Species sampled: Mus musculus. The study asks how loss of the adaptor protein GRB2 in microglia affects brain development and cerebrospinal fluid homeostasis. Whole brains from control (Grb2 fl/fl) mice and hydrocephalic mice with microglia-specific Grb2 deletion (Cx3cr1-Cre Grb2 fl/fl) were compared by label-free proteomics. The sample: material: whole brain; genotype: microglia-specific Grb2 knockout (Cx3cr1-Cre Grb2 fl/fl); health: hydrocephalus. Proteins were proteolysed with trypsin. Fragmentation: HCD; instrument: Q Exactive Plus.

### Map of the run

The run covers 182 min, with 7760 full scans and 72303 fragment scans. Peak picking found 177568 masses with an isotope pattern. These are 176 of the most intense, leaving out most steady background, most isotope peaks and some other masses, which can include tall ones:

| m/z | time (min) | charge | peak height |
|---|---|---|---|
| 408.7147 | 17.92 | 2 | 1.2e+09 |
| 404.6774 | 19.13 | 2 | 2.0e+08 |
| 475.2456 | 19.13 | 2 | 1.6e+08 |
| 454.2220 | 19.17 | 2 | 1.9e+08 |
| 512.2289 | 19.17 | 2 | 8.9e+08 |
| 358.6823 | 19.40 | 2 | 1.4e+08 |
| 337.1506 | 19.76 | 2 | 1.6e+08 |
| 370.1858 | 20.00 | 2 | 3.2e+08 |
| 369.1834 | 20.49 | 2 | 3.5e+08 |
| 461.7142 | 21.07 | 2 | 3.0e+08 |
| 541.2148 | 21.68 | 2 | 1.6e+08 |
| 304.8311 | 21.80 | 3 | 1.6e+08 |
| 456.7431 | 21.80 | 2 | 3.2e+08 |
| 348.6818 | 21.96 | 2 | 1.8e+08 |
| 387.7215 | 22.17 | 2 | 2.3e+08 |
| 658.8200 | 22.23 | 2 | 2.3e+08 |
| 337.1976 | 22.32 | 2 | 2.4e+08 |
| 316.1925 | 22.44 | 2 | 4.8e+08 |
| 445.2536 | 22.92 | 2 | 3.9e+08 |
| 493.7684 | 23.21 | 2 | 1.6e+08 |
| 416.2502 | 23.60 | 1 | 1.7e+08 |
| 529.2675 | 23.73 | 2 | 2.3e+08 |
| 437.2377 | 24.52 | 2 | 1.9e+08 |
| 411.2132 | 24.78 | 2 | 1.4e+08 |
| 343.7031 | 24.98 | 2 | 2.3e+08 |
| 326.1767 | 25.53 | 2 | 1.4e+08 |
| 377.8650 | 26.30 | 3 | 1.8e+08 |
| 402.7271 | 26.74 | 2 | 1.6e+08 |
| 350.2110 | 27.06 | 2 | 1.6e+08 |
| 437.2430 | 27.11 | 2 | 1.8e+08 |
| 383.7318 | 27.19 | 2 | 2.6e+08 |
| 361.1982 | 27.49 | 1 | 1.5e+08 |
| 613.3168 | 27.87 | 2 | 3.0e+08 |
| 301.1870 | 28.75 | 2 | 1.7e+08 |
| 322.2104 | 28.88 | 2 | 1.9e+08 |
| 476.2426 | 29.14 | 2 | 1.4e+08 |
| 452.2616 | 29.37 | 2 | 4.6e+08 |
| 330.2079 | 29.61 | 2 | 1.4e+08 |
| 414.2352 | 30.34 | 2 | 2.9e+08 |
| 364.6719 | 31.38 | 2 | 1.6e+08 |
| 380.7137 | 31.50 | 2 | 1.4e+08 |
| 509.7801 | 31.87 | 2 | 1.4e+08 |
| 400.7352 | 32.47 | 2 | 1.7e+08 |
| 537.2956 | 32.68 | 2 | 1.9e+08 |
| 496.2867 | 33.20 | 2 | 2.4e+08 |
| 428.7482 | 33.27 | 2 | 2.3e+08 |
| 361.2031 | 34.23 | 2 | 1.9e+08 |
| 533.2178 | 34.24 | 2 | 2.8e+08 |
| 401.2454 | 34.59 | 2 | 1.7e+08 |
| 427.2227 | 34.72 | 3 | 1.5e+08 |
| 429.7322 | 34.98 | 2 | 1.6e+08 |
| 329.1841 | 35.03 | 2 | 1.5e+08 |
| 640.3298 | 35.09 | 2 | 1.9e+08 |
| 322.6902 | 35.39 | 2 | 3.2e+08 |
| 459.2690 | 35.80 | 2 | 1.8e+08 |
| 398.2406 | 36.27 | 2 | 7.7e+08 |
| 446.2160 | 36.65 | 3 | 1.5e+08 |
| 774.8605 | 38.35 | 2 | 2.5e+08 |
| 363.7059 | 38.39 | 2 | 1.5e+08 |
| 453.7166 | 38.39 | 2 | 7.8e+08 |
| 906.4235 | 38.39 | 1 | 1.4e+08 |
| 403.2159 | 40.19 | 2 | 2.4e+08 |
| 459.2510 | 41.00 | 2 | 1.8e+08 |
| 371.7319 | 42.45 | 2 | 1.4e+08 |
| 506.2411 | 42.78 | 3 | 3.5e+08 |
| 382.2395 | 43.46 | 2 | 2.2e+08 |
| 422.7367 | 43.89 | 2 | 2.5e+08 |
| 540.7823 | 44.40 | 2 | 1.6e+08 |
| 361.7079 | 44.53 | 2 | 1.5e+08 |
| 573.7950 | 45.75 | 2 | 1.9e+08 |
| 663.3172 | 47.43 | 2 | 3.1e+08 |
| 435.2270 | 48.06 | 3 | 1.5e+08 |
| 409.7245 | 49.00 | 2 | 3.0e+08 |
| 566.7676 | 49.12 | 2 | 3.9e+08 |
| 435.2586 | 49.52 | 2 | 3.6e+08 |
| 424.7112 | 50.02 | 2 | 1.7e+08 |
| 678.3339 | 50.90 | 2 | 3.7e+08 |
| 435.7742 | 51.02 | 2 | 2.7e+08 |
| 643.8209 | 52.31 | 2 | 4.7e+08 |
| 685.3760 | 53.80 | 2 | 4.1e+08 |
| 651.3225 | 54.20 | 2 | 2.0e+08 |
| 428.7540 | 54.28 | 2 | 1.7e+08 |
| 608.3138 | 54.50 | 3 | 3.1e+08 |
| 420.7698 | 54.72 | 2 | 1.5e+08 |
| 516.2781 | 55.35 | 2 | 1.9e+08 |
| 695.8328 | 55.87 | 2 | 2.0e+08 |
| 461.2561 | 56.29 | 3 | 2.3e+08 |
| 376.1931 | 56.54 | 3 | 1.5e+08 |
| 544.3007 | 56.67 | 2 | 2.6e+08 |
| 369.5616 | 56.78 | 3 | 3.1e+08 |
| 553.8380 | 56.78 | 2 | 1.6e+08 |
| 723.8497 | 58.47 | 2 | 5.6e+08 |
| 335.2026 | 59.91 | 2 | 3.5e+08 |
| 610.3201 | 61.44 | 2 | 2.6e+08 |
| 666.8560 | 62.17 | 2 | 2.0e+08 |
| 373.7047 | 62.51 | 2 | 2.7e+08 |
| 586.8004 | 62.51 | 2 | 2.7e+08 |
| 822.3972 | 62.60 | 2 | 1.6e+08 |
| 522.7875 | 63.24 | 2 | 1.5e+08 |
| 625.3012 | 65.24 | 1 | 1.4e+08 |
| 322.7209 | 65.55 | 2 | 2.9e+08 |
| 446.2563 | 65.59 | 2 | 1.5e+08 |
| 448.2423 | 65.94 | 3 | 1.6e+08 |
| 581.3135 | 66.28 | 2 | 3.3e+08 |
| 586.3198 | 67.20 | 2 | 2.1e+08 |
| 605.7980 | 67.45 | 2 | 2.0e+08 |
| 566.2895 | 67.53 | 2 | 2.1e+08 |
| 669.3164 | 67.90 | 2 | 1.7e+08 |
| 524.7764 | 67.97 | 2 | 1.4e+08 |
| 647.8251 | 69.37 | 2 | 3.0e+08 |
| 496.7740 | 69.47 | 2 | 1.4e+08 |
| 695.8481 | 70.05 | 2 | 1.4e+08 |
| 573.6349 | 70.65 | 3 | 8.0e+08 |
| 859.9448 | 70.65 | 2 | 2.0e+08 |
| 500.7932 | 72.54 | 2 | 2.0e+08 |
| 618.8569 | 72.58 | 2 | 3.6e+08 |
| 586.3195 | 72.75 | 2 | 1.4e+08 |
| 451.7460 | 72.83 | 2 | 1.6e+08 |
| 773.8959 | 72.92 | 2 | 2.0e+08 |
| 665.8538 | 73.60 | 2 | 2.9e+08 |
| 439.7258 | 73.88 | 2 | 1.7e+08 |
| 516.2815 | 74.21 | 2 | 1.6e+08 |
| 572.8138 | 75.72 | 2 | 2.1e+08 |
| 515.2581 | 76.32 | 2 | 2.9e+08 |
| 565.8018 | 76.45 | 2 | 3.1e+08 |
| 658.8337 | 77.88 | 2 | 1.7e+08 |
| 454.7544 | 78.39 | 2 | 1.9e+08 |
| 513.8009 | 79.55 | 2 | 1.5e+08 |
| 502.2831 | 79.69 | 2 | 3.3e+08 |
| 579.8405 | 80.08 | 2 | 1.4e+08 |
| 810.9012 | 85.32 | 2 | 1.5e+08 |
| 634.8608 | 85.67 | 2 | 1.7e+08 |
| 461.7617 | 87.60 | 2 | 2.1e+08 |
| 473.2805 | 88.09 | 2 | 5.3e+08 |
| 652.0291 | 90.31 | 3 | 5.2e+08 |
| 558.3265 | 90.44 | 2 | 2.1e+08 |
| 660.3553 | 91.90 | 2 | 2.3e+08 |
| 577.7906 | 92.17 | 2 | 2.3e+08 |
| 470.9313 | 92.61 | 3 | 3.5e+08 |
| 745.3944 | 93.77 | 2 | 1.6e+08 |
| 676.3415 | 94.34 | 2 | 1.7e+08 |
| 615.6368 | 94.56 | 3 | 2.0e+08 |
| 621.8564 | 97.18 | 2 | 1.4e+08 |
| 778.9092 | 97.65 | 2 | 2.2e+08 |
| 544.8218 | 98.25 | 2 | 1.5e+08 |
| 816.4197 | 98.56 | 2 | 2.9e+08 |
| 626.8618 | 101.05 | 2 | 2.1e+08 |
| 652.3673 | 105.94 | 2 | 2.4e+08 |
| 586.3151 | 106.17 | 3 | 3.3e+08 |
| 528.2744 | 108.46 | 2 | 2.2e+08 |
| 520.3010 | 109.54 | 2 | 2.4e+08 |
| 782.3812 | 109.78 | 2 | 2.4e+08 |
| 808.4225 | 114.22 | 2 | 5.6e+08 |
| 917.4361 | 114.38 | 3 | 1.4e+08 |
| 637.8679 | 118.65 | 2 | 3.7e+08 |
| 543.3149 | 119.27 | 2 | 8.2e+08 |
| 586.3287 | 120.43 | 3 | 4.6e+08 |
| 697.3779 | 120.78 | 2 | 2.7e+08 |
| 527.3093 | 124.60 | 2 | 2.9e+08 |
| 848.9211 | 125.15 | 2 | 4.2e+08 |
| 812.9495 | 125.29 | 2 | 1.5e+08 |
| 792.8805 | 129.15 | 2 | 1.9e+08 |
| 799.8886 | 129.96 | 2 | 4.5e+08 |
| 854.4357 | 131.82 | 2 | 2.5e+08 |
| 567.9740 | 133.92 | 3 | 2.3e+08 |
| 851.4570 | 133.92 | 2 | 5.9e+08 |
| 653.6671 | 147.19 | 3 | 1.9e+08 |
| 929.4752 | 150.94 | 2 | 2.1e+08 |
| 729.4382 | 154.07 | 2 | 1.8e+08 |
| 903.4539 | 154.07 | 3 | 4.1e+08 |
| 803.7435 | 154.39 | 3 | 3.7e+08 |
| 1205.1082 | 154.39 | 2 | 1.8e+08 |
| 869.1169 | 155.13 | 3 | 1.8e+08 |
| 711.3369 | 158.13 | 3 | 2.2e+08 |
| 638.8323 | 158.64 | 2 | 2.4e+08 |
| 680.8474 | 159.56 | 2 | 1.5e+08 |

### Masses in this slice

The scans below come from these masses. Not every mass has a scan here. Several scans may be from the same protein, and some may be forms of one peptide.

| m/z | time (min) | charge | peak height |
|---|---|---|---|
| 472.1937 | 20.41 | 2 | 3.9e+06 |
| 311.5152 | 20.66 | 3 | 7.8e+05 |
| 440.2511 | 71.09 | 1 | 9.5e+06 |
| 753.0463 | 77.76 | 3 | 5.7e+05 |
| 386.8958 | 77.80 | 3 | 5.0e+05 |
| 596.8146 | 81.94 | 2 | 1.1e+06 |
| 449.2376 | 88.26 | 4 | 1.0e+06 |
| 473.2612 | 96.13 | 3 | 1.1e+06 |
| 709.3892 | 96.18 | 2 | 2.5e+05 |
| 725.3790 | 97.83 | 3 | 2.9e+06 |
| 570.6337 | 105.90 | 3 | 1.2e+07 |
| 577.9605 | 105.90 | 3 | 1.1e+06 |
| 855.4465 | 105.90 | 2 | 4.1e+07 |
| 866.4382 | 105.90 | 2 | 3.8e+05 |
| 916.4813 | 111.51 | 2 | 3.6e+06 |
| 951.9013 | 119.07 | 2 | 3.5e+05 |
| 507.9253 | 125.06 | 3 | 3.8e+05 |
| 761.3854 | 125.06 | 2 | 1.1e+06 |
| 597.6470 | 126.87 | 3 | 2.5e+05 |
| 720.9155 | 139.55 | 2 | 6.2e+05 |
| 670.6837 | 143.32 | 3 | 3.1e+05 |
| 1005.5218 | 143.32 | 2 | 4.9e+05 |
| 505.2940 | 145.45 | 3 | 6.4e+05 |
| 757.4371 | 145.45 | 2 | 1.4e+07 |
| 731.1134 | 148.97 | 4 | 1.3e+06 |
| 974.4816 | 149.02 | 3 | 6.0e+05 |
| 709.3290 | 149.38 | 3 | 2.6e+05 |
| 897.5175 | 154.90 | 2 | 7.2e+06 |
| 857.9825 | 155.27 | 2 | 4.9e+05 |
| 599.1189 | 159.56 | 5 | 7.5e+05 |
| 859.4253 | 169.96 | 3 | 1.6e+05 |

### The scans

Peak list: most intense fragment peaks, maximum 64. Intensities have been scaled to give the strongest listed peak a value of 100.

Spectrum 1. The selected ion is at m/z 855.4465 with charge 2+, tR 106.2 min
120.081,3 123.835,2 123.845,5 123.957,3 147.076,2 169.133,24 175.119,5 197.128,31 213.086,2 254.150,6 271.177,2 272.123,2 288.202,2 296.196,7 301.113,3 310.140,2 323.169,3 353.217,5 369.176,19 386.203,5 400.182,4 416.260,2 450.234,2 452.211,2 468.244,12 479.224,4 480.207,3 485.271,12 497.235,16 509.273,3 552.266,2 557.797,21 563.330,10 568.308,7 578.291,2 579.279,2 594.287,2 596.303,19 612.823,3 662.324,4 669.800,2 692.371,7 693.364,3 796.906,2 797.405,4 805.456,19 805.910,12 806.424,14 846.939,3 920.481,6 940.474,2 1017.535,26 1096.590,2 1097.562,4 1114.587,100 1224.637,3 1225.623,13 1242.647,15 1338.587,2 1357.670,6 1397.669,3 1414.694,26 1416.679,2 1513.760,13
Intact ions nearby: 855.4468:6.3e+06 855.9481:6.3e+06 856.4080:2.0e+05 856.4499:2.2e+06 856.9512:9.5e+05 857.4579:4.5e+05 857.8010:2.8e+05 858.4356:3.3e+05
Assigned peaks: [(120.081, "immonium F"), (169.133, "a2"), (175.119, "y1"), (197.128, "b2"), (213.086, "internal PD"), (254.150, "internal PVG"), (271.177, "y2-NH3"), (272.123, "internal VGD"), (288.202, "y2"), (296.196, "b3"), (301.113, "internal GDQ"), (310.140, "internal PPD"), (323.169, "internal QPP"), (353.217, "b4"), (369.176, "internal PVGD"), (400.182, "internal VGDQ"), (416.260, "y3"), (450.234, "b5-H2O"), (468.244, "b5"), (497.235, "internal PVGDQ"), (509.273, "y8++"), (552.266, "internal PPDIE"), (557.797, "y9++"), (563.330, "y4"), (568.308, "a6"), (578.291, "b6-H2O"), (579.279, "b6-NH3"), (594.287, "internal PVGDQP"), (596.303, "b6"), (612.823, "y10-H2O++"), (692.371, "y5"), (796.906, "y14-H2O++"), (805.456, "y6"), (805.910, "y14++"), (846.939, "precursor-NH3++"), (920.481, "y7"), (1017.535, "y8"), (1097.562, "y9-NH3"), (1114.587, "y9"), (1224.637, "y10-H2O"), (1225.623, "y10-NH3"), (1242.647, "y10"), (1357.670, "y11"), (1397.669, "y12-NH3"), (1414.694, "y12"), (1513.760, "y13")]
Putative IDs:
1. VPVGDQPPDIEFQIR - 0.99

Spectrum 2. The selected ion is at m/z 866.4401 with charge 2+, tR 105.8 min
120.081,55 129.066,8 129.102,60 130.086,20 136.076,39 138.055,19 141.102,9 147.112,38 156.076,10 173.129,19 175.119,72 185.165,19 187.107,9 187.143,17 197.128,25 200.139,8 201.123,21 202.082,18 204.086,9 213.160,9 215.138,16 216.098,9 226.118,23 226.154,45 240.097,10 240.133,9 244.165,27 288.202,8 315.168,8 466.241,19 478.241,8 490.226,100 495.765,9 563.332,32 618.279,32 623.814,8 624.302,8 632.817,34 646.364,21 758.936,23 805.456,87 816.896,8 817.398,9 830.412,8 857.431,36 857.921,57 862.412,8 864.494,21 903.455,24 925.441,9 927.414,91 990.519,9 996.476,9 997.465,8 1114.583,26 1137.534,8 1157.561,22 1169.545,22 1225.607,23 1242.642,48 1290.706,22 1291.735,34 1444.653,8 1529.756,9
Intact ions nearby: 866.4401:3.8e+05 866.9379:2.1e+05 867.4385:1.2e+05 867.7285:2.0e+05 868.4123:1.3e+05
Compared with scan 1, this peptide measures about 21.99 Da heavier. Shared peaks include scan 1's b2, y1, y2, y4, y6, y9 and y10. Shifted by that mass, divided by the ion's charge: scan 1's b5 to 490.226, b6 to 618.279, y14++ to 816.896.
Assigned peaks: [(120.081, "immonium F"), (175.119, "y1"), (197.128, "b2"), (226.118, "internal QP"), (288.202, "y2"), (490.226, "b5"), (563.332, "y4"), (618.279, "b6"), (805.456, "y6"), (816.896, "y14++"), (817.398, "y14++ 13C"), (857.431, "precursor-H2O++"), (857.921, "precursor-NH3++"), (903.455, "y7-NH3"), (927.414, "b9"), (1114.583, "y9"), (1169.545, "b11"), (1225.607, "y10-NH3"), (1242.642, "y10"), (1444.653, "b13")]
Putative IDs:
1. VPVGDQPPDIEFQIR and a sodium ion in place of a proton (+21.982 Da), position not fixed by the fragments - 0.90

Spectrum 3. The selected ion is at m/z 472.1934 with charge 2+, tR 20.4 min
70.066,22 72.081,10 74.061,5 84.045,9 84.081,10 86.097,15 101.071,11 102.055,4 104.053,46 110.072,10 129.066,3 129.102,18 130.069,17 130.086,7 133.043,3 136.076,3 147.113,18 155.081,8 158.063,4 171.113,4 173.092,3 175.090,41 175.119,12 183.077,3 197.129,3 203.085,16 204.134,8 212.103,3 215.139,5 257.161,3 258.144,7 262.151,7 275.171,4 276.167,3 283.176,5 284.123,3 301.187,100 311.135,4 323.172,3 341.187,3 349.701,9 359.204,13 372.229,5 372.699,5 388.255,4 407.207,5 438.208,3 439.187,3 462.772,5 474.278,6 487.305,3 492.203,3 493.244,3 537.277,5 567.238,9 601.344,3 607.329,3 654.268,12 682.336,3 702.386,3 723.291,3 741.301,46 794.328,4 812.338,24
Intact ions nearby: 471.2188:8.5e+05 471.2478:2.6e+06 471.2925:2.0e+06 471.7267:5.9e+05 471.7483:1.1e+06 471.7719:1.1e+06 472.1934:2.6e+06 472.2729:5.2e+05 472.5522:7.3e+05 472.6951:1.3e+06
Assigned peaks: [(74.061, "immonium T"), (104.053, "immonium M"), (133.043, "immonium C(cam)"), (175.090, "a2"), (175.119, "y1"), (203.085, "b2"), (276.167, "y2"), (284.123, "y4++"), (407.207, "y3"), (567.238, "y4"), (654.268, "y5"), (723.291, "y6-H2O"), (741.301, "y6"), (794.328, "y7-H2O"), (812.338, "y7")]
Putative IDs:
1. MASSC[Carbamidomethyl]MTR - 0.99

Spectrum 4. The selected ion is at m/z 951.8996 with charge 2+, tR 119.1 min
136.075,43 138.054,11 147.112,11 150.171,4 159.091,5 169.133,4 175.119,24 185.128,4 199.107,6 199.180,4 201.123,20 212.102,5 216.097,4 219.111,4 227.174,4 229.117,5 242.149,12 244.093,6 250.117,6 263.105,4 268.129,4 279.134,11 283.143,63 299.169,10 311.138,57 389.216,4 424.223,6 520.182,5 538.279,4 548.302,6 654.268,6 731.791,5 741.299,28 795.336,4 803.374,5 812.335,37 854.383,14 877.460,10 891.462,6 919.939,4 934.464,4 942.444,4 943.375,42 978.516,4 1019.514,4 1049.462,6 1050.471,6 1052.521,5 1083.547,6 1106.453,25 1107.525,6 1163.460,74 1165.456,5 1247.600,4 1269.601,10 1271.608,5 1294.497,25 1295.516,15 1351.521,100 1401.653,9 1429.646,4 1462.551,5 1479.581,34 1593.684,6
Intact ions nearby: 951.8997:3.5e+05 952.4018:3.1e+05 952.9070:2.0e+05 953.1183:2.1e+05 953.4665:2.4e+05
Against scan 3, the neutral mass is about 959.41 Da heavier. Recurring here: that scan's y1, y5, y6 and y7.
Assigned peaks: [(136.075, "immonium Y"), (175.119, "y1"), (242.149, "internal LQ"), (283.143, "a2"), (299.169, "internal LQG"), (311.138, "b2"), (389.216, "internal FLQ"), (424.223, "b3"), (654.268, "y5"), (741.299, "y6"), (812.335, "y7"), (943.375, "y8"), (1163.460, "y10"), (1294.497, "y11"), (1351.521, "y12"), (1462.551, "y13-NH3"), (1479.581, "y13")]
Putative IDs:
1. YFLQGMGYMASSC[Carbamidomethyl]MTR - 0.99

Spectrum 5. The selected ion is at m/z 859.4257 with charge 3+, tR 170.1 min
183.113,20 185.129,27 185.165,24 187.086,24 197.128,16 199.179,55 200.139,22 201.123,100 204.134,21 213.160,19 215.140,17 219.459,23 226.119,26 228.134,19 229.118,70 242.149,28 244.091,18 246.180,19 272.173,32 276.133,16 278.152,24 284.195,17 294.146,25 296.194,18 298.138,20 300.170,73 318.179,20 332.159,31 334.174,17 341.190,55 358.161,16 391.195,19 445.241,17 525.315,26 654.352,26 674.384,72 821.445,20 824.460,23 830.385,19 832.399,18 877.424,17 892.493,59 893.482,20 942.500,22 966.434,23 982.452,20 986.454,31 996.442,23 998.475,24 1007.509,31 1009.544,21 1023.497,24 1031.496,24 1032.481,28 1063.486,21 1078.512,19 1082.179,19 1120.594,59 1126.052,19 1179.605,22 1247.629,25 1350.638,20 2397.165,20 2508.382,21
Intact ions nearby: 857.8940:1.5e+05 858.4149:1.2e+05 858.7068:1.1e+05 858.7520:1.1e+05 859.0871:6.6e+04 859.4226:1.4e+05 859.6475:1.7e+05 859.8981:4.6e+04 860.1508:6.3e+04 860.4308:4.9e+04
Assigned peaks: [(244.091, "b2"), (391.195, "y3"), (674.384, "y6"), (821.445, "y7"), (892.493, "y8"), (942.500, "y17-H2O++"), (1007.509, "y9"), (1120.594, "y10")]
Putative IDs:
1. ENSVDEPQC[Carbamidomethyl]LGLLLDAFGLLESR selected as M+1 - 0.55
2. ENSVDEPQ[Deamidated]C[Carbamidomethyl]LGLLLDAFGLLESR - 0.20
3. EN[Deamidated]SVDEPQC[Carbamidomethyl]LGLLLDAFGLLESR - 0.10

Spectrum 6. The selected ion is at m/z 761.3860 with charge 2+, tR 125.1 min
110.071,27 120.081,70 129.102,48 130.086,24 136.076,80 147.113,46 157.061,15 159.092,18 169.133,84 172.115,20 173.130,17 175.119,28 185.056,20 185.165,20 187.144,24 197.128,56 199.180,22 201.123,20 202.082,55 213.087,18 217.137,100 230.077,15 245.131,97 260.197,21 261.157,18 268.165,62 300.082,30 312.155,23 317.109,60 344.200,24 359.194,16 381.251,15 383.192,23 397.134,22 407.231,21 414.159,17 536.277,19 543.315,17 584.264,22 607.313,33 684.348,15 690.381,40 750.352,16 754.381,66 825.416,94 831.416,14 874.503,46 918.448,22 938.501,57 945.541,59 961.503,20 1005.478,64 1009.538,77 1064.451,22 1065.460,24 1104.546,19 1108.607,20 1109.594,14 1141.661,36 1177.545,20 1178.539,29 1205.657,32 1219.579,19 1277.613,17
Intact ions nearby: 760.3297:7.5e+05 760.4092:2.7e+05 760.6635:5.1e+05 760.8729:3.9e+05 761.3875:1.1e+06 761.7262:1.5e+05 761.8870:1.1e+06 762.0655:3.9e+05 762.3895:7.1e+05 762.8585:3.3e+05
Assigned peaks: [(120.081, "immonium F"), (129.102, "y1-H2O"), (130.086, "y1-NH3"), (147.113, "y1"), (185.056, "b2-NH3"), (202.082, "b2"), (260.197, "y2"), (268.165, "internal PVA"), (300.082, "b3-NH3"), (312.155, "internal DPV"), (317.109, "b3"), (381.251, "internal PVAL"), (383.192, "internal DPVA"), (397.134, "b4-NH3"), (407.231, "y3"), (414.159, "b4"), (536.277, "y4"), (543.315, "y5-CH4SO"), (584.264, "b6"), (607.313, "y5"), (690.381, "y6-CH4SO"), (754.381, "y6"), (825.416, "y7"), (874.503, "y8-CH4SO"), (938.501, "y8"), (945.541, "y9-CH4SO"), (1009.538, "y9"), (1108.607, "y10"), (1141.661, "y11-CH4SO"), (1205.657, "y11")]
Putative IDs:
1. SNDPVALAFAEM[Oxidation]LK - 0.99

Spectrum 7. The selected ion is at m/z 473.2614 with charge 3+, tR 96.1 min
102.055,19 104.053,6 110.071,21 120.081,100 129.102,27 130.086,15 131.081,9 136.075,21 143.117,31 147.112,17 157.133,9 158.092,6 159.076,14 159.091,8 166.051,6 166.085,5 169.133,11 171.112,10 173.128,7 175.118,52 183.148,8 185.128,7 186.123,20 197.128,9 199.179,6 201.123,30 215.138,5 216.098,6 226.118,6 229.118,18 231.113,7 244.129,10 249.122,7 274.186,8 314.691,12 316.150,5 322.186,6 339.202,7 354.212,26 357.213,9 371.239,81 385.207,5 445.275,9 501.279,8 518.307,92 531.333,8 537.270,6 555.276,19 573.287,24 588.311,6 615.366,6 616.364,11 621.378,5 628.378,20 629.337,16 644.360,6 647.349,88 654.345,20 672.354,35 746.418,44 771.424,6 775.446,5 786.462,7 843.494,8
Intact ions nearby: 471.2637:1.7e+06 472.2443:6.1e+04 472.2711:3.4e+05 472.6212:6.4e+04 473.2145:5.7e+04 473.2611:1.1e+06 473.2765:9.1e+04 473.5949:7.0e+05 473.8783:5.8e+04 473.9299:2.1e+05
Assigned peaks: [(102.055, "immonium E"), (120.081, "immonium F"), (158.092, "y1-NH3"), (169.133, "internal PV-CO"), (173.128, "internal TV-CO"), (175.118, "y1"), (186.123, "y3++"), (197.128, "internal PV"), (201.123, "internal TV"), (226.118, "b2-H2O"), (229.118, "internal LD"), (244.129, "b2"), (274.186, "y2"), (316.150, "internal DTV"), (339.202, "b3-H2O"), (354.212, "y3-NH3"), (357.213, "b3"), (371.239, "y3"), (501.279, "y4-NH3"), (518.307, "y4"), (555.276, "b5-H2O"), (573.287, "b5"), (629.337, "y5-H2O"), (644.360, "a6"), (647.349, "y5"), (654.345, "b6-H2O"), (672.354, "b6"), (746.418, "y6"), (771.424, "b7")]
Putative IDs:
1. DKLDTVVEFPVR - 0.99

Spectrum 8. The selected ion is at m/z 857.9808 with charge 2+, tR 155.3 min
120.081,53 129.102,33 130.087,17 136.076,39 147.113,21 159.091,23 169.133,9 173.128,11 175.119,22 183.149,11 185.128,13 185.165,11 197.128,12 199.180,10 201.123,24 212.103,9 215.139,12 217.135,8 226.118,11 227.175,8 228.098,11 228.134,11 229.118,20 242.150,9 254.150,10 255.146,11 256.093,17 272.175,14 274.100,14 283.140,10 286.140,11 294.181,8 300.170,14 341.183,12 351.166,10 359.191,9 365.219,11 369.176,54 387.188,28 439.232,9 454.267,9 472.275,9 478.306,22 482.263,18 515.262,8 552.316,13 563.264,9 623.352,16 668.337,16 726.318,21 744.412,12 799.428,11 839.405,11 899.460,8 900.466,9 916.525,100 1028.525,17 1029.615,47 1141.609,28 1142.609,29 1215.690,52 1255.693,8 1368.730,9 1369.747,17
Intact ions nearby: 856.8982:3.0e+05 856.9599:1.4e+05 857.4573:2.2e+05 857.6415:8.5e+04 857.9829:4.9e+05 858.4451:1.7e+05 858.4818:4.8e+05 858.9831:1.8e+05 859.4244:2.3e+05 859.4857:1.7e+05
Assigned peaks: [(120.081, "immonium F"), (129.102, "y1-H2O"), (130.087, "y1-NH3"), (147.113, "y1"), (159.091, "immonium W"), (185.128, "internal LA"), (197.128, "internal TI-H2O"), (201.123, "a2"), (212.103, "internal PN"), (215.139, "internal TI"), (229.118, "b2"), (272.175, "internal IW-CO"), (283.140, "internal PNA"), (286.140, "b3"), (294.181, "y2"), (300.170, "internal IW"), (359.191, "a4"), (365.219, "y3"), (369.176, "b4-H2O"), (387.188, "b4"), (478.306, "y4"), (482.263, "b5-H2O"), (668.337, "b6-H2O"), (799.428, "b7"), (916.525, "y9"), (1029.615, "y10"), (1215.690, "y11")]
Putative IDs:
1. LDGTIWLGPNAVLAFK - 0.99

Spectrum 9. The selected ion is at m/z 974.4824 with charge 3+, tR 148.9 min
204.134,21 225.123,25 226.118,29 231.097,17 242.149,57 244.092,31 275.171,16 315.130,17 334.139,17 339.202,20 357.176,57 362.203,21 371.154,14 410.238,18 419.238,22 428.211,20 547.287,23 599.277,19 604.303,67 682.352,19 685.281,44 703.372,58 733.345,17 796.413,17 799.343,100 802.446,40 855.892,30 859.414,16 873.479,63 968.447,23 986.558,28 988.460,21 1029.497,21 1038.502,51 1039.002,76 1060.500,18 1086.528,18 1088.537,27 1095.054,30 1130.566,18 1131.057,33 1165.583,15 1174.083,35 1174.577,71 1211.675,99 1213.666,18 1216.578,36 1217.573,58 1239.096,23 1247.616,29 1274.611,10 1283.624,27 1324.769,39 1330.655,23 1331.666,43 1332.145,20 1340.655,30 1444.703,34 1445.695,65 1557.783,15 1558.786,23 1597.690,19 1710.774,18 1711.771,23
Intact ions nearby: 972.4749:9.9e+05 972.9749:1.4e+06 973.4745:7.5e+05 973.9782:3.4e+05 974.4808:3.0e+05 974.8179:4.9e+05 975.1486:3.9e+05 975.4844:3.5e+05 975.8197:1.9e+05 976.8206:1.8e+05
Assigned peaks: [(204.134, "y2"), (225.123, "b2-NH3"), (226.118, "internal PQ"), (242.149, "b2"), (244.092, "internal QD"), (275.171, "y3"), (315.130, "internal QDA"), (334.139, "internal DAF"), (339.202, "internal LPQ"), (357.176, "b3"), (362.203, "y4"), (410.238, "internal PQIA"), (428.211, "b4"), (547.287, "y6"), (604.303, "y7"), (703.372, "y8"), (733.345, "b7"), (802.446, "y9"), (873.479, "y10"), (986.558, "y11"), (1029.497, "y21-H2O++"), (1038.502, "y21++"), (1039.002, "y21++ 13C"), (1086.528, "y22-NH3++"), (1095.054, "y22++"), (1130.566, "y23++"), (1165.583, "y24-NH3++"), (1174.083, "y24++"), (1174.577, "y24++ 13C"), (1211.675, "y13"), (1239.096, "y25-NH3++"), (1247.616, "y25++"), (1274.611, "y26-NH3++"), (1324.769, "y14"), (1332.145, "y27-NH3++"), (1340.655, "y27++"), (1444.703, "b14"), (1597.690, "b15"), (1710.774, "b16"), (1711.771, "b16 13C")]
Putative IDs:
1. LQDAFSAIGQNADLDLPQIAVVGGQSAGK with a calcium ion in place of two protons (+37.947 Da) (unlocalised) - 0.90

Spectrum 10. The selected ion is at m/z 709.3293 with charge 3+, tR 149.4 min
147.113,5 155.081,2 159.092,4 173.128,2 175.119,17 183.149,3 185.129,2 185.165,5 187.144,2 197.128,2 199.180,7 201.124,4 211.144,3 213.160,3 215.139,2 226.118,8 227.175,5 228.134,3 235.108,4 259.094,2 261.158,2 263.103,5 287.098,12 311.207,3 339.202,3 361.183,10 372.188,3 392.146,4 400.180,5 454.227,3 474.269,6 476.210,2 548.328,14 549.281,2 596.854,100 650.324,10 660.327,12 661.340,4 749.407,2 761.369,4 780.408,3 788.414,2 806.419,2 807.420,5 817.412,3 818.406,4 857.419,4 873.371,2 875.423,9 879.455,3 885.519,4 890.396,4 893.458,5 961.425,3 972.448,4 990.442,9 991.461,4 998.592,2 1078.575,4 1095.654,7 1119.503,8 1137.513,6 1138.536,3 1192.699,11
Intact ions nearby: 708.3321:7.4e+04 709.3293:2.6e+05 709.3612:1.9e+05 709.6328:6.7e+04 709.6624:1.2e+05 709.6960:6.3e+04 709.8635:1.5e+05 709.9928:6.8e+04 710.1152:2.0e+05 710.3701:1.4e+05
Assigned peaks: [(175.119, "y1"), (287.098, "b3"), (361.183, "y3"), (372.188, "y7-H2O++"), (392.146, "internal EDF"), (400.180, "b4"), (474.269, "y4"), (660.327, "y6"), (761.369, "y7"), (818.406, "y8"), (857.419, "y9-H2O"), (873.371, "b8-NH3"), (875.423, "y9"), (890.396, "b8"), (972.448, "b9-NH3"), (990.442, "y10"), (1119.503, "b10-NH3"), (1137.513, "y11")]
Putative IDs:
1. DGNLVEDFVFDGGTGEIADR - 0.99

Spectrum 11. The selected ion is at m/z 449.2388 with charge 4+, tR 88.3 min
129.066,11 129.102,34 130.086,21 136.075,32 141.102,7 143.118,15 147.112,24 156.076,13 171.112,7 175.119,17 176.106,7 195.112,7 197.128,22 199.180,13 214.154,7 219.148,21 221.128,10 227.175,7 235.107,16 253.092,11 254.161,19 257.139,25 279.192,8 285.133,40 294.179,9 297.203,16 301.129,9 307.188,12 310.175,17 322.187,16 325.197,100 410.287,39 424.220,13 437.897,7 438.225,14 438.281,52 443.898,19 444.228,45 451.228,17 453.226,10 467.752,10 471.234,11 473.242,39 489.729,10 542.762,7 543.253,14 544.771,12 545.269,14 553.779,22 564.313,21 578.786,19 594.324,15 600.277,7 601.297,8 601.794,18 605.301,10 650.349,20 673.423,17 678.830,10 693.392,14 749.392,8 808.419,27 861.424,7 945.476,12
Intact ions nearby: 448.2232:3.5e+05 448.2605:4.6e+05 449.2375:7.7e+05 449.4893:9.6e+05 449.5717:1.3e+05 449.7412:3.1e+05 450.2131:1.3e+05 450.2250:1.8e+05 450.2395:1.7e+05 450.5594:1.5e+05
Assigned peaks: [(129.102, "y1-H2O"), (130.086, "y1-NH3"), (136.075, "immonium Y"), (147.112, "y1"), (254.161, "b2"), (297.203, "a3"), (307.188, "b3-H2O"), (310.175, "y2"), (325.197, "b3"), (410.287, "a4"), (424.220, "y3"), (438.281, "b4"), (473.242, "y8++"), (542.762, "b9-NH3++"), (594.324, "y5"), (605.301, "y10++"), (678.830, "y11++"), (693.392, "y6"), (808.419, "y7"), (945.476, "y8")]
Putative IDs:
1. RPAIFTYHDVGLNYK - 0.99

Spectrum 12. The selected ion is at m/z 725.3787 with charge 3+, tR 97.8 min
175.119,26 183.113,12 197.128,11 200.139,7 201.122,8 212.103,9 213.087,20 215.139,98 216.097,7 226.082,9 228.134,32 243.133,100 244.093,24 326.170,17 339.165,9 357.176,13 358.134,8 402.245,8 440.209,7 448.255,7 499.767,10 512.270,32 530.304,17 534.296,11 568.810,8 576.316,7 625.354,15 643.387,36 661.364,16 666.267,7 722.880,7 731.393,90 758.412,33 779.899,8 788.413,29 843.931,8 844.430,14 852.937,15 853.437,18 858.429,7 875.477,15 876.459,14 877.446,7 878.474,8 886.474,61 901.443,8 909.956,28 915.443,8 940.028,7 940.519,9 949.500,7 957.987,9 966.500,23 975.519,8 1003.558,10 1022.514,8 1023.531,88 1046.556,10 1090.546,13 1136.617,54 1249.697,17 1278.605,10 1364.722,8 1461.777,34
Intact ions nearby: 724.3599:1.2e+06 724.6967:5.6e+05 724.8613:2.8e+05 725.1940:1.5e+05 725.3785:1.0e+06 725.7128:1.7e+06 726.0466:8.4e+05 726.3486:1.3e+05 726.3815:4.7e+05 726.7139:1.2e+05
Assigned peaks: [(175.119, "y1"), (200.139, "internal LN-CO"), (212.103, "internal NP"), (213.087, "internal PD"), (215.139, "a2"), (216.097, "internal NE-CO"), (226.082, "internal NE-H2O"), (228.134, "internal LN"), (243.133, "b2"), (244.093, "internal NE"), (326.170, "internal PDI"), (339.165, "internal ELN-H2O"), (357.176, "internal ELN"), (358.134, "internal NEN"), (402.245, "y3"), (512.270, "y8++"), (530.304, "y4"), (568.810, "y9++"), (576.316, "internal PDILH"), (625.354, "y10++"), (643.387, "y5"), (722.880, "y12-NH3++"), (731.393, "y12++"), (758.412, "y6"), (779.899, "y13-NH3++"), (788.413, "y13++"), (843.931, "y14-H2O++"), (844.430, "y14-NH3++"), (852.937, "y14++"), (853.437, "y14++ 13C"), (886.474, "y7"), (901.443, "y15-NH3++"), (909.956, "y15++"), (957.987, "y16-NH3++"), (966.500, "y16++"), (1022.514, "y17-NH3++"), (1023.531, "y8"), (1136.617, "y9"), (1249.697, "y10"), (1364.722, "y11"), (1461.777, "y12")]
Putative IDs:
1. LELNENPDILHQDIQQVR - 0.99

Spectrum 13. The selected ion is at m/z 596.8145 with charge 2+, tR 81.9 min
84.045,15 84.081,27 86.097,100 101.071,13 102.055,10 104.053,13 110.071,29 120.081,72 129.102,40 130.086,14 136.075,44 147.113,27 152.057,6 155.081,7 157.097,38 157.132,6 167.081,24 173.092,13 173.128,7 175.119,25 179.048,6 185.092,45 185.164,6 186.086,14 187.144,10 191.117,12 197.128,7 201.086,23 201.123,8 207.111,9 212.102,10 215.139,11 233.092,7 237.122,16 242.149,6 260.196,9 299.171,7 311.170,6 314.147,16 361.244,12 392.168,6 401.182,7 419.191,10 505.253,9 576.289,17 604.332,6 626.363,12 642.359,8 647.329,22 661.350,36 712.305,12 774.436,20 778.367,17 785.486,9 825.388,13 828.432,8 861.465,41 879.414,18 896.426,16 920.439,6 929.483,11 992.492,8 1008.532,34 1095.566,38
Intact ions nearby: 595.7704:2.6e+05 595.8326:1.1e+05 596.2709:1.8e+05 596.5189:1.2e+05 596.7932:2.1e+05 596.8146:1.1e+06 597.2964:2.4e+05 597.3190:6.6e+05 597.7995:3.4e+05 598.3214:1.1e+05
Assigned peaks: [(84.045, "immonium E-H2O"), (84.081, "immonium K-NH3"), (86.097, "immonium L/I"), (102.055, "immonium E"), (120.081, "immonium F"), (129.102, "y1-H2O"), (130.086, "y1-NH3"), (147.113, "y1"), (157.097, "a2"), (167.081, "b2-H2O"), (173.128, "internal SL-CO"), (185.092, "b2"), (187.144, "internal TL-CO"), (197.128, "internal TL-H2O"), (201.123, "internal SL"), (215.139, "internal TL"), (260.196, "y2"), (314.147, "b3-H2O"), (361.244, "y3"), (401.182, "b4-H2O"), (419.191, "b4"), (604.332, "y5"), (661.350, "y6"), (774.436, "y7"), (861.465, "y8"), (1008.532, "y9"), (1095.566, "y10")]
Putative IDs:
1. PSFSLGNETLK - 0.99

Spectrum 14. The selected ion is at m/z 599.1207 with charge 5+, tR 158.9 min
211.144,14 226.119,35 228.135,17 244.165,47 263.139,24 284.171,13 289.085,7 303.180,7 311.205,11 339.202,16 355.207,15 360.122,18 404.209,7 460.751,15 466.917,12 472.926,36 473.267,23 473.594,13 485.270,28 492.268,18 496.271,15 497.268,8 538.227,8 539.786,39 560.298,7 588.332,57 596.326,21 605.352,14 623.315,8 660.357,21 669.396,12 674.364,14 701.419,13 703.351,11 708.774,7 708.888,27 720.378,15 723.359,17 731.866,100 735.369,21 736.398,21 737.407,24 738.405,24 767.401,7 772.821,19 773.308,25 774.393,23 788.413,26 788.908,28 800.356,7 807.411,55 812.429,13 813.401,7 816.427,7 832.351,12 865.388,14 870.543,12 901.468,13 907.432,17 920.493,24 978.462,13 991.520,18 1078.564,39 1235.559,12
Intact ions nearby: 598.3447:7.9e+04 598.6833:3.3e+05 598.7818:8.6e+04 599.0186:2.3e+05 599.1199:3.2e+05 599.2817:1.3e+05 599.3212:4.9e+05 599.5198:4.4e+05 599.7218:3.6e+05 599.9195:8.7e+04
Assigned peaks: [(211.144, "b2-NH3"), (226.119, "internal PGA"), (284.171, "y2"), (303.180, "y5++"), (339.202, "internal LPGA"), (355.207, "y3"), (404.209, "y7++"), (460.751, "y8++"), (472.926, "y14+++"), (485.270, "b5"), (492.268, "y4"), (496.271, "y9++"), (497.268, "internal PGALSA"), (539.786, "y10++"), (560.298, "b12++"), (588.332, "y5-NH3"), (596.326, "y11++"), (605.352, "y5"), (660.357, "y13++"), (669.396, "b7"), (674.364, "b14++"), (703.351, "y6-NH3"), (708.888, "y14++"), (720.378, "y6"), (723.359, "b15-NH3++"), (731.866, "b15++"), (788.413, "b16++"), (788.908, "b16++ 13C"), (807.411, "y7"), (920.493, "y8"), (991.520, "y9"), (1078.564, "y10")]
Putative IDs:
1. KVADALANAAGHLDDLPGALSALSDLHAHK - 0.99

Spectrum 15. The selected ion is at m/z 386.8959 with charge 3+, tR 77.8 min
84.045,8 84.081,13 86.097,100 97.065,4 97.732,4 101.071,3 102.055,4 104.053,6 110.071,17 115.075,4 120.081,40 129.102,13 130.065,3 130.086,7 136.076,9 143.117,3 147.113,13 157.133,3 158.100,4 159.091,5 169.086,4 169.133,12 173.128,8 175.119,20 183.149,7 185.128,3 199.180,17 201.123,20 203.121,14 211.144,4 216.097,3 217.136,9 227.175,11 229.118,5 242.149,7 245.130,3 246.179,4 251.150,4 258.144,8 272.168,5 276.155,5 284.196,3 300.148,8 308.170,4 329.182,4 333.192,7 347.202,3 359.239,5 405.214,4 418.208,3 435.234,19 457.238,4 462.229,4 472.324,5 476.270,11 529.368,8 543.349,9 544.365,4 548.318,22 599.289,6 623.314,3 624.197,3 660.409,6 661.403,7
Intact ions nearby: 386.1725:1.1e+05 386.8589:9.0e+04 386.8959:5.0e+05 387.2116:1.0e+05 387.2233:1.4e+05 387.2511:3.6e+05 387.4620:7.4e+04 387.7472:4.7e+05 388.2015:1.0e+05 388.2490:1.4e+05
Assigned peaks: [(84.045, "immonium E-H2O"), (84.081, "immonium K-NH3"), (86.097, "immonium L/I"), (101.071, "immonium Q"), (102.055, "immonium E"), (129.102, "y1-H2O"), (130.086, "y1-NH3"), (147.113, "y1"), (242.149, "b2"), (258.144, "y2-H2O"), (276.155, "y2"), (329.182, "b3"), (457.238, "b4"), (476.270, "y4")]
Putative IDs:
1. LQSQLLSIEK - 0.50
2. LQSQLLSLEK - 0.50

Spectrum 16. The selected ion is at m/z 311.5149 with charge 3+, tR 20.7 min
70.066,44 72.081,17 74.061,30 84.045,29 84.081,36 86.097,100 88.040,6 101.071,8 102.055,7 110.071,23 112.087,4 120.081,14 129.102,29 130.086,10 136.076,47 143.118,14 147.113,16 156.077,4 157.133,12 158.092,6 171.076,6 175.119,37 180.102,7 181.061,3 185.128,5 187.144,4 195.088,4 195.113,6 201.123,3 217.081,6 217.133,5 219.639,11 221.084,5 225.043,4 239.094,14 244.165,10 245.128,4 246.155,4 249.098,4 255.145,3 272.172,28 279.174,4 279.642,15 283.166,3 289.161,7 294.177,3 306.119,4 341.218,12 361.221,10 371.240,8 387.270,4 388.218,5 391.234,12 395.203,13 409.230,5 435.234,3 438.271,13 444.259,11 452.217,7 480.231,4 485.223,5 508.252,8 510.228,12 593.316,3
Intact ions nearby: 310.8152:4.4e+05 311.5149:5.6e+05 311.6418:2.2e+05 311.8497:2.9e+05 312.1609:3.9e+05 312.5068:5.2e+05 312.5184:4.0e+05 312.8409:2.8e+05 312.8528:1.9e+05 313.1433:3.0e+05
Assigned peaks: no assignments
Putative IDs: none found

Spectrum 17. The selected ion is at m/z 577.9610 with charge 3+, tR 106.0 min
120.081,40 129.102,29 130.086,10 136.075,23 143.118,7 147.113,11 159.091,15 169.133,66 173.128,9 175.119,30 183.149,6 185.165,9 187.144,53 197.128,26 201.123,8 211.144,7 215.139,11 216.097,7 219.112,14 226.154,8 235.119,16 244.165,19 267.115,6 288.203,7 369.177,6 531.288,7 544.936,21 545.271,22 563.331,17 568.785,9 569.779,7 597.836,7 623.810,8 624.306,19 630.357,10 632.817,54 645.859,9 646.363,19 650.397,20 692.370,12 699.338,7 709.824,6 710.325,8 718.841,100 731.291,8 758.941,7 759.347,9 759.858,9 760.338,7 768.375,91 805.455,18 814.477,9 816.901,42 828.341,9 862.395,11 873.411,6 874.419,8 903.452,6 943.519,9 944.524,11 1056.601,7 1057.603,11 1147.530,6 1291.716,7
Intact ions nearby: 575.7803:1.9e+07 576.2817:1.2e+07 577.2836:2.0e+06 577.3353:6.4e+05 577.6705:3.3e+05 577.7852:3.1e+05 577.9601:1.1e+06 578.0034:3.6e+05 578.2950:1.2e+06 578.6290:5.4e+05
The same neutral mass as scan 2, in a different charge state and at about the same time. A modification may sit on another residue here, which would move the fragments between the two sites. Shared peaks include scan 2's b2, y1, y2, y4, y6 and y14++.
Assigned peaks: [(120.081, "immonium F"), (169.133, "a2"), (175.119, "y1"), (197.128, "b2"), (288.203, "y2"), (369.177, "internal PVGD"), (544.936, "y14+++"), (545.271, "y14+++ 13C"), (563.331, "y4"), (568.785, "y9++"), (623.810, "y10-H2O++"), (624.306, "y10-NH3++"), (632.817, "y10++"), (692.370, "y5"), (710.325, "y12-NH3++"), (718.841, "y12++"), (759.858, "y13-NH3++"), (768.375, "y13++"), (805.455, "y6"), (816.901, "y14++")]
Putative IDs:
1. VPVGDQPPDIEFQIR and a sodium ion in place of a proton (+21.982 Da), position not fixed by the fragments - 0.90

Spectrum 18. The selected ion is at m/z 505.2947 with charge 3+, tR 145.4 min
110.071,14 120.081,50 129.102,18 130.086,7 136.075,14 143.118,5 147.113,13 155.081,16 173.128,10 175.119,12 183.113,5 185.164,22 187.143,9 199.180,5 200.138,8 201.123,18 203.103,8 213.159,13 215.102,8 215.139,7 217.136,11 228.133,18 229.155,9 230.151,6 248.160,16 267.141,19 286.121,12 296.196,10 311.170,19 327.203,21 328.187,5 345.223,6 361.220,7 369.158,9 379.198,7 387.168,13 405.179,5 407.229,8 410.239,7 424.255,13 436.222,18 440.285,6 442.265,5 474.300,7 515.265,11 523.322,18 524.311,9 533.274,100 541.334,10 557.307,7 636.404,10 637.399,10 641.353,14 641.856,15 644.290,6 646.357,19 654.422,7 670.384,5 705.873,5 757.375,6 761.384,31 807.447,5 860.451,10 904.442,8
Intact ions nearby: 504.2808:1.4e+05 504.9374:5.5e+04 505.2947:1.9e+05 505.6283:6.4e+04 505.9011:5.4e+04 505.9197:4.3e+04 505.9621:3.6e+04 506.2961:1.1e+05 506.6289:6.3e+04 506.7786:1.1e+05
Assigned peaks: [(129.102, "y1-H2O"), (130.086, "y1-NH3"), (147.113, "y1"), (155.081, "internal PG"), (185.164, "a2"), (187.143, "internal LT-CO"), (200.138, "internal LN-CO"), (213.159, "b2"), (215.102, "internal VD"), (215.139, "internal LT"), (228.133, "internal LN"), (230.151, "y2-H2O"), (248.160, "y2"), (267.141, "y5++"), (286.121, "internal PGM"), (327.203, "b3"), (328.187, "internal LVD"), (379.198, "y3"), (387.168, "internal PGMT"), (436.222, "y4"), (440.285, "b4"), (442.265, "internal LNLT"), (515.265, "y5-H2O"), (523.322, "b5-H2O"), (524.311, "b5-NH3"), (533.274, "y5"), (541.334, "b5"), (636.404, "b6-H2O"), (646.357, "y6"), (654.422, "b6"), (761.384, "y7"), (860.451, "y8")]
Putative IDs:
1. VLNLTLVDLPGMTK - 0.99

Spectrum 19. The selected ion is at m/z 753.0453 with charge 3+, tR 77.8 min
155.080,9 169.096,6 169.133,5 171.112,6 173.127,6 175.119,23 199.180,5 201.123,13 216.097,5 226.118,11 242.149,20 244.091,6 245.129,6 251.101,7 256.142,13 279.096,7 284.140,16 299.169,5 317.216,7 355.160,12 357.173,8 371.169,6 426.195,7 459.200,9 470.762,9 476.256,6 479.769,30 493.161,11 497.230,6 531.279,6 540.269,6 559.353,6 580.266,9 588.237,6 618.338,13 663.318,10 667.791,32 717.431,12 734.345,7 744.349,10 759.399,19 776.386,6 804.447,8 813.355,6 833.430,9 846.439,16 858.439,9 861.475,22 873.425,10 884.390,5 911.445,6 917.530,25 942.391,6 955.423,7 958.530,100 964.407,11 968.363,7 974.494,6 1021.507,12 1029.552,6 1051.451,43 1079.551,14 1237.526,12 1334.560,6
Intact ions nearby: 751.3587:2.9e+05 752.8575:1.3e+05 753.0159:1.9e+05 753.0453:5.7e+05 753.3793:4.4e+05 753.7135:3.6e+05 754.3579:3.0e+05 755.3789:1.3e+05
Assigned peaks: [(175.119, "y1"), (226.118, "internal APG"), (242.149, "b3"), (299.169, "b4"), (355.160, "internal PQE"), (426.195, "internal PQEA"), (459.200, "b5"), (470.762, "y10-H2O++"), (479.769, "y10++"), (497.230, "internal PQEAA"), (559.353, "y5"), (717.431, "y7"), (804.447, "y8"), (813.355, "b8"), (861.475, "y9"), (884.390, "b9"), (955.423, "b10"), (958.530, "y10"), (1029.552, "y11")]
Putative IDs:
1. GALGC[Carbamidomethyl]PQEAATATAPGSGTAVTLR - 0.99

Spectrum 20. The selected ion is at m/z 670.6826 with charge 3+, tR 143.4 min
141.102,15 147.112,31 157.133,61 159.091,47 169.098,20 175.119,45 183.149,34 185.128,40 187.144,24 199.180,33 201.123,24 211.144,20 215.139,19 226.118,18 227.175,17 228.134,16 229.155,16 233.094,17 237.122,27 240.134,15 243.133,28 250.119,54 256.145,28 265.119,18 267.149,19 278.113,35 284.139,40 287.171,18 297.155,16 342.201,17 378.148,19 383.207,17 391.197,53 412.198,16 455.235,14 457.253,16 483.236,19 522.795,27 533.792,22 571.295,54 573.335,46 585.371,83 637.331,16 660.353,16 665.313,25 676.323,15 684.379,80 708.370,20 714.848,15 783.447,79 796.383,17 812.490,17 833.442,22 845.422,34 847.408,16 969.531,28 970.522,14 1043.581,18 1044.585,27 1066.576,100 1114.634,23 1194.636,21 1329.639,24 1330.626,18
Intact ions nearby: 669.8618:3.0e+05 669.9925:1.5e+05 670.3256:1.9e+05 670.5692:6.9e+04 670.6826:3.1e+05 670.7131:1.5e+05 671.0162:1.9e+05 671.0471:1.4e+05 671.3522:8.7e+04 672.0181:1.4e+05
Assigned peaks: [(159.091, "immonium W"), (175.119, "y1"), (226.118, "internal GAP"), (240.134, "internal APA"), (250.119, "a2"), (278.113, "b2"), (383.207, "internal PWV"), (391.197, "b3"), (412.198, "internal PAWG"), (457.253, "y4"), (483.236, "internal PAWGA"), (533.792, "y9++"), (571.295, "y5"), (684.379, "y6"), (783.447, "y7"), (969.531, "y8"), (1066.576, "y9"), (1194.636, "y11")]
Putative IDs:
1. NYLAPAWGAPWVINNPAR - 0.99

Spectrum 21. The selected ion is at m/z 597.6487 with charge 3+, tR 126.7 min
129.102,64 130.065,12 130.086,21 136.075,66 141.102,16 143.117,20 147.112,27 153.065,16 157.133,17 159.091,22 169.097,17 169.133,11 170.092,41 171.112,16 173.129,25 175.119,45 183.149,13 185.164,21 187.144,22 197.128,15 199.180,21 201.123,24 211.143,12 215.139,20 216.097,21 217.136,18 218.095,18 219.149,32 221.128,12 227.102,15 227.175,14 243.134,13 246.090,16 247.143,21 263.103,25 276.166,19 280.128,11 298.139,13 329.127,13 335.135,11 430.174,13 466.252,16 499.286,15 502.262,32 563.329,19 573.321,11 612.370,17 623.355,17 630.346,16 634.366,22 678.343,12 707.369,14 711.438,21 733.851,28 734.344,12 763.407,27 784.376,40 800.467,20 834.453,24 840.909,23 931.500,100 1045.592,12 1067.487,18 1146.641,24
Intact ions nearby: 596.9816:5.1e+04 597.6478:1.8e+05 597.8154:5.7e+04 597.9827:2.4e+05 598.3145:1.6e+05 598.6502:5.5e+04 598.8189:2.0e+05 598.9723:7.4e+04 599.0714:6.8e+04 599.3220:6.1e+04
Assigned peaks: [(175.119, "y1"), (219.149, "a2"), (247.143, "b2"), (280.128, "internal PAE-H2O"), (298.139, "internal PAE"), (329.127, "internal APC[Carbamidomethyl]"), (430.174, "internal PC[Carbamidomethyl]AT"), (466.252, "y8++"), (563.329, "y4"), (634.366, "y5"), (763.407, "y6"), (834.453, "y7"), (931.500, "y8")]
Putative IDs:
1. FVLAPC[Carbamidomethyl]ATPAEAFIQR - 0.90

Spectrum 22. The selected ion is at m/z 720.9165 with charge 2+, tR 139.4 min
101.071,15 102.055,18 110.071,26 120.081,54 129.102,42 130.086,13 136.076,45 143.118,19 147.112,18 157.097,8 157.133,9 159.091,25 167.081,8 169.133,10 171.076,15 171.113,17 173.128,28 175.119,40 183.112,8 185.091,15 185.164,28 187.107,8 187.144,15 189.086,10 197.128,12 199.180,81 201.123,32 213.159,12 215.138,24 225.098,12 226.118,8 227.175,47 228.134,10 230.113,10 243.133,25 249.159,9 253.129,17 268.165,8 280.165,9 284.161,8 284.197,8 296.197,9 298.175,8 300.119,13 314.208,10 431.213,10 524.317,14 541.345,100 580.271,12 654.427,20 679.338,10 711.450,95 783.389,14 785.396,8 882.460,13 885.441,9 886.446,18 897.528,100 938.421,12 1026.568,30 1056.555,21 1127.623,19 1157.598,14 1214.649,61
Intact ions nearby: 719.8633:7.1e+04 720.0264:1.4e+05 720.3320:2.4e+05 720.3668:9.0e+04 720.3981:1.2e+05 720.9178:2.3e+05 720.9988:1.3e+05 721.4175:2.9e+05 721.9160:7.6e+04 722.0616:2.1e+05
Assigned peaks: [(102.055, "immonium E"), (143.118, "internal GL-CO"), (159.091, "immonium W"), (171.076, "internal ST-H2O"), (171.113, "internal GL"), (173.128, "internal LS-CO"), (175.119, "y1"), (183.112, "internal LS-H2O"), (185.164, "internal LV-CO"), (189.086, "internal ST"), (199.180, "a2"), (201.123, "internal LS"), (213.159, "internal LV"), (227.175, "b2"), (268.165, "internal GLP"), (296.197, "b3-H2O"), (314.208, "b3"), (431.213, "internal LSTE"), (524.317, "y5-NH3"), (541.345, "y5"), (654.427, "y6"), (711.450, "y7"), (897.528, "y8"), (1026.568, "y9"), (1127.623, "y10"), (1214.649, "y11")]
Putative IDs:
1. LLSTEWGLPGLVR - 0.99

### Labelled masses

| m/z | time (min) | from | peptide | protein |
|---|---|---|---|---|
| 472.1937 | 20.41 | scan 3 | MASSC[Carbamidomethyl]MTR | Ndrg2 |
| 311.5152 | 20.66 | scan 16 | unknown | - |
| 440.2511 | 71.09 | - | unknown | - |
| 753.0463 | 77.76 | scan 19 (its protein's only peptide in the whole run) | GALGC[Carbamidomethyl]PQEAATATAPGSGTAVTLR | Slc30a10 (rests on one peptide) |
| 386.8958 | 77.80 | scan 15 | LQSQLLSIEK (I or L uncertain) | Dnm1 (or a close relative) |
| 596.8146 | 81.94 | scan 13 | PSFSLGNETLK | Pepd |
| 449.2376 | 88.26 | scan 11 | RPAIFTYHDVGLNYK | Ndrg2 |
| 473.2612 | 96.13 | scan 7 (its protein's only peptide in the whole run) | DKLDTVVEFPVR | Usp4 (rests on one peptide) |
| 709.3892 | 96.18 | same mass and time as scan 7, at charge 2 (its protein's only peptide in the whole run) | DKLDTVVEFPVR | Usp4 (rests on one peptide) |
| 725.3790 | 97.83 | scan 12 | LELNENPDILHQDIQQVR | Clvs1 |
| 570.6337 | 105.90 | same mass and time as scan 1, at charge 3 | VPVGDQPPDIEFQIR | Dnm1 |
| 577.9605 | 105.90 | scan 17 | VPVGDQPPDIEFQIR plus a sodium ion in place of a proton (+21.982 Da), site not determined | Dnm1 |
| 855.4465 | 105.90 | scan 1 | VPVGDQPPDIEFQIR | Dnm1 |
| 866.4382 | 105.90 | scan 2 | VPVGDQPPDIEFQIR with a sodium ion in place of a proton (+21.982 Da); the site is not settled | Dnm1 |
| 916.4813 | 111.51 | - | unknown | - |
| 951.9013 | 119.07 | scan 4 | YFLQGMGYMASSC[Carbamidomethyl]MTR | Ndrg2 |
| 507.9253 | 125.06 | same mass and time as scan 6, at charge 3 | SNDPVALAFAEM[Oxidation]LK | Tmod2 |
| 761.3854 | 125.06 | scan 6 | SNDPVALAFAEM[Oxidation]LK | Tmod2 |
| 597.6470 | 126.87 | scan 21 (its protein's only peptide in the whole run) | FVLAPC[Carbamidomethyl]ATPAEAFIQR | Ndufaf7 (rests on one peptide) |
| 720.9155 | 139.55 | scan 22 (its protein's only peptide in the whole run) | LLSTEWGLPGLVR | Prelid3a (rests on one peptide) |
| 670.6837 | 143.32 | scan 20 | NYLAPAWGAPWVINNPAR | Btbd17 |
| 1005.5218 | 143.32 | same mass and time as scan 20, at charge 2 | NYLAPAWGAPWVINNPAR | Btbd17 |
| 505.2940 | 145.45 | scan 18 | VLNLTLVDLPGMTK | Dnm1 |
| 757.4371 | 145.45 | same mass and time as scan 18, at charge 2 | VLNLTLVDLPGMTK | Dnm1 |
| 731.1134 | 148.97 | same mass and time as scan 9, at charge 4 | LQDAFSAIGQNADLDLPQIAVVGGQSAGK plus a calcium ion in place of two protons (+37.947 Da), site not determined | Dnm1 |
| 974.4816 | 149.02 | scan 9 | LQDAFSAIGQNADLDLPQIAVVGGQSAGK with a calcium ion in place of two protons (+37.947 Da); the site is not settled | Dnm1 |
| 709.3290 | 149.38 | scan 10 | DGNLVEDFVFDGGTGEIADR | L2hgdh |
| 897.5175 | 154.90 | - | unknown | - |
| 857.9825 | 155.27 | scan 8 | LDGTIWLGPNAVLAFK | L2hgdh |
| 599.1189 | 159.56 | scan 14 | KVADALANAAGHLDDLPGALSALSDLHAHK | Hba-a1 |
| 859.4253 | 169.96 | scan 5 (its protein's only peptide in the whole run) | ENSVDEPQC[Carbamidomethyl]LGLLLDAFGLLESR selected as M+1 (uncertain) | Anapc2 (rests on one peptide) |

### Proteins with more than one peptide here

- Scans 1, 2, 9, 15, 17 and 18: 4 peptides of Dynamin-1 (Dnm1, P39053). These scans cover residues 16-44, 129-157 and 300-309 of its 867 residues. 1 of the peptides could also come from a close relative.
- Scans 3, 4 and 11: 3 peptides of Protein NDRG2 (Ndrg2, Q9QYG0). These scans cover residues 62-76 and 309-324 of its 371 residues.
- Scans 8 and 10: 2 peptides of L-2-hydroxyglutarate dehydrogenase, mitochondrial (L2hgdh, Q91YP0). These scans cover residues 320-335 and 413-432 of its 464 residues.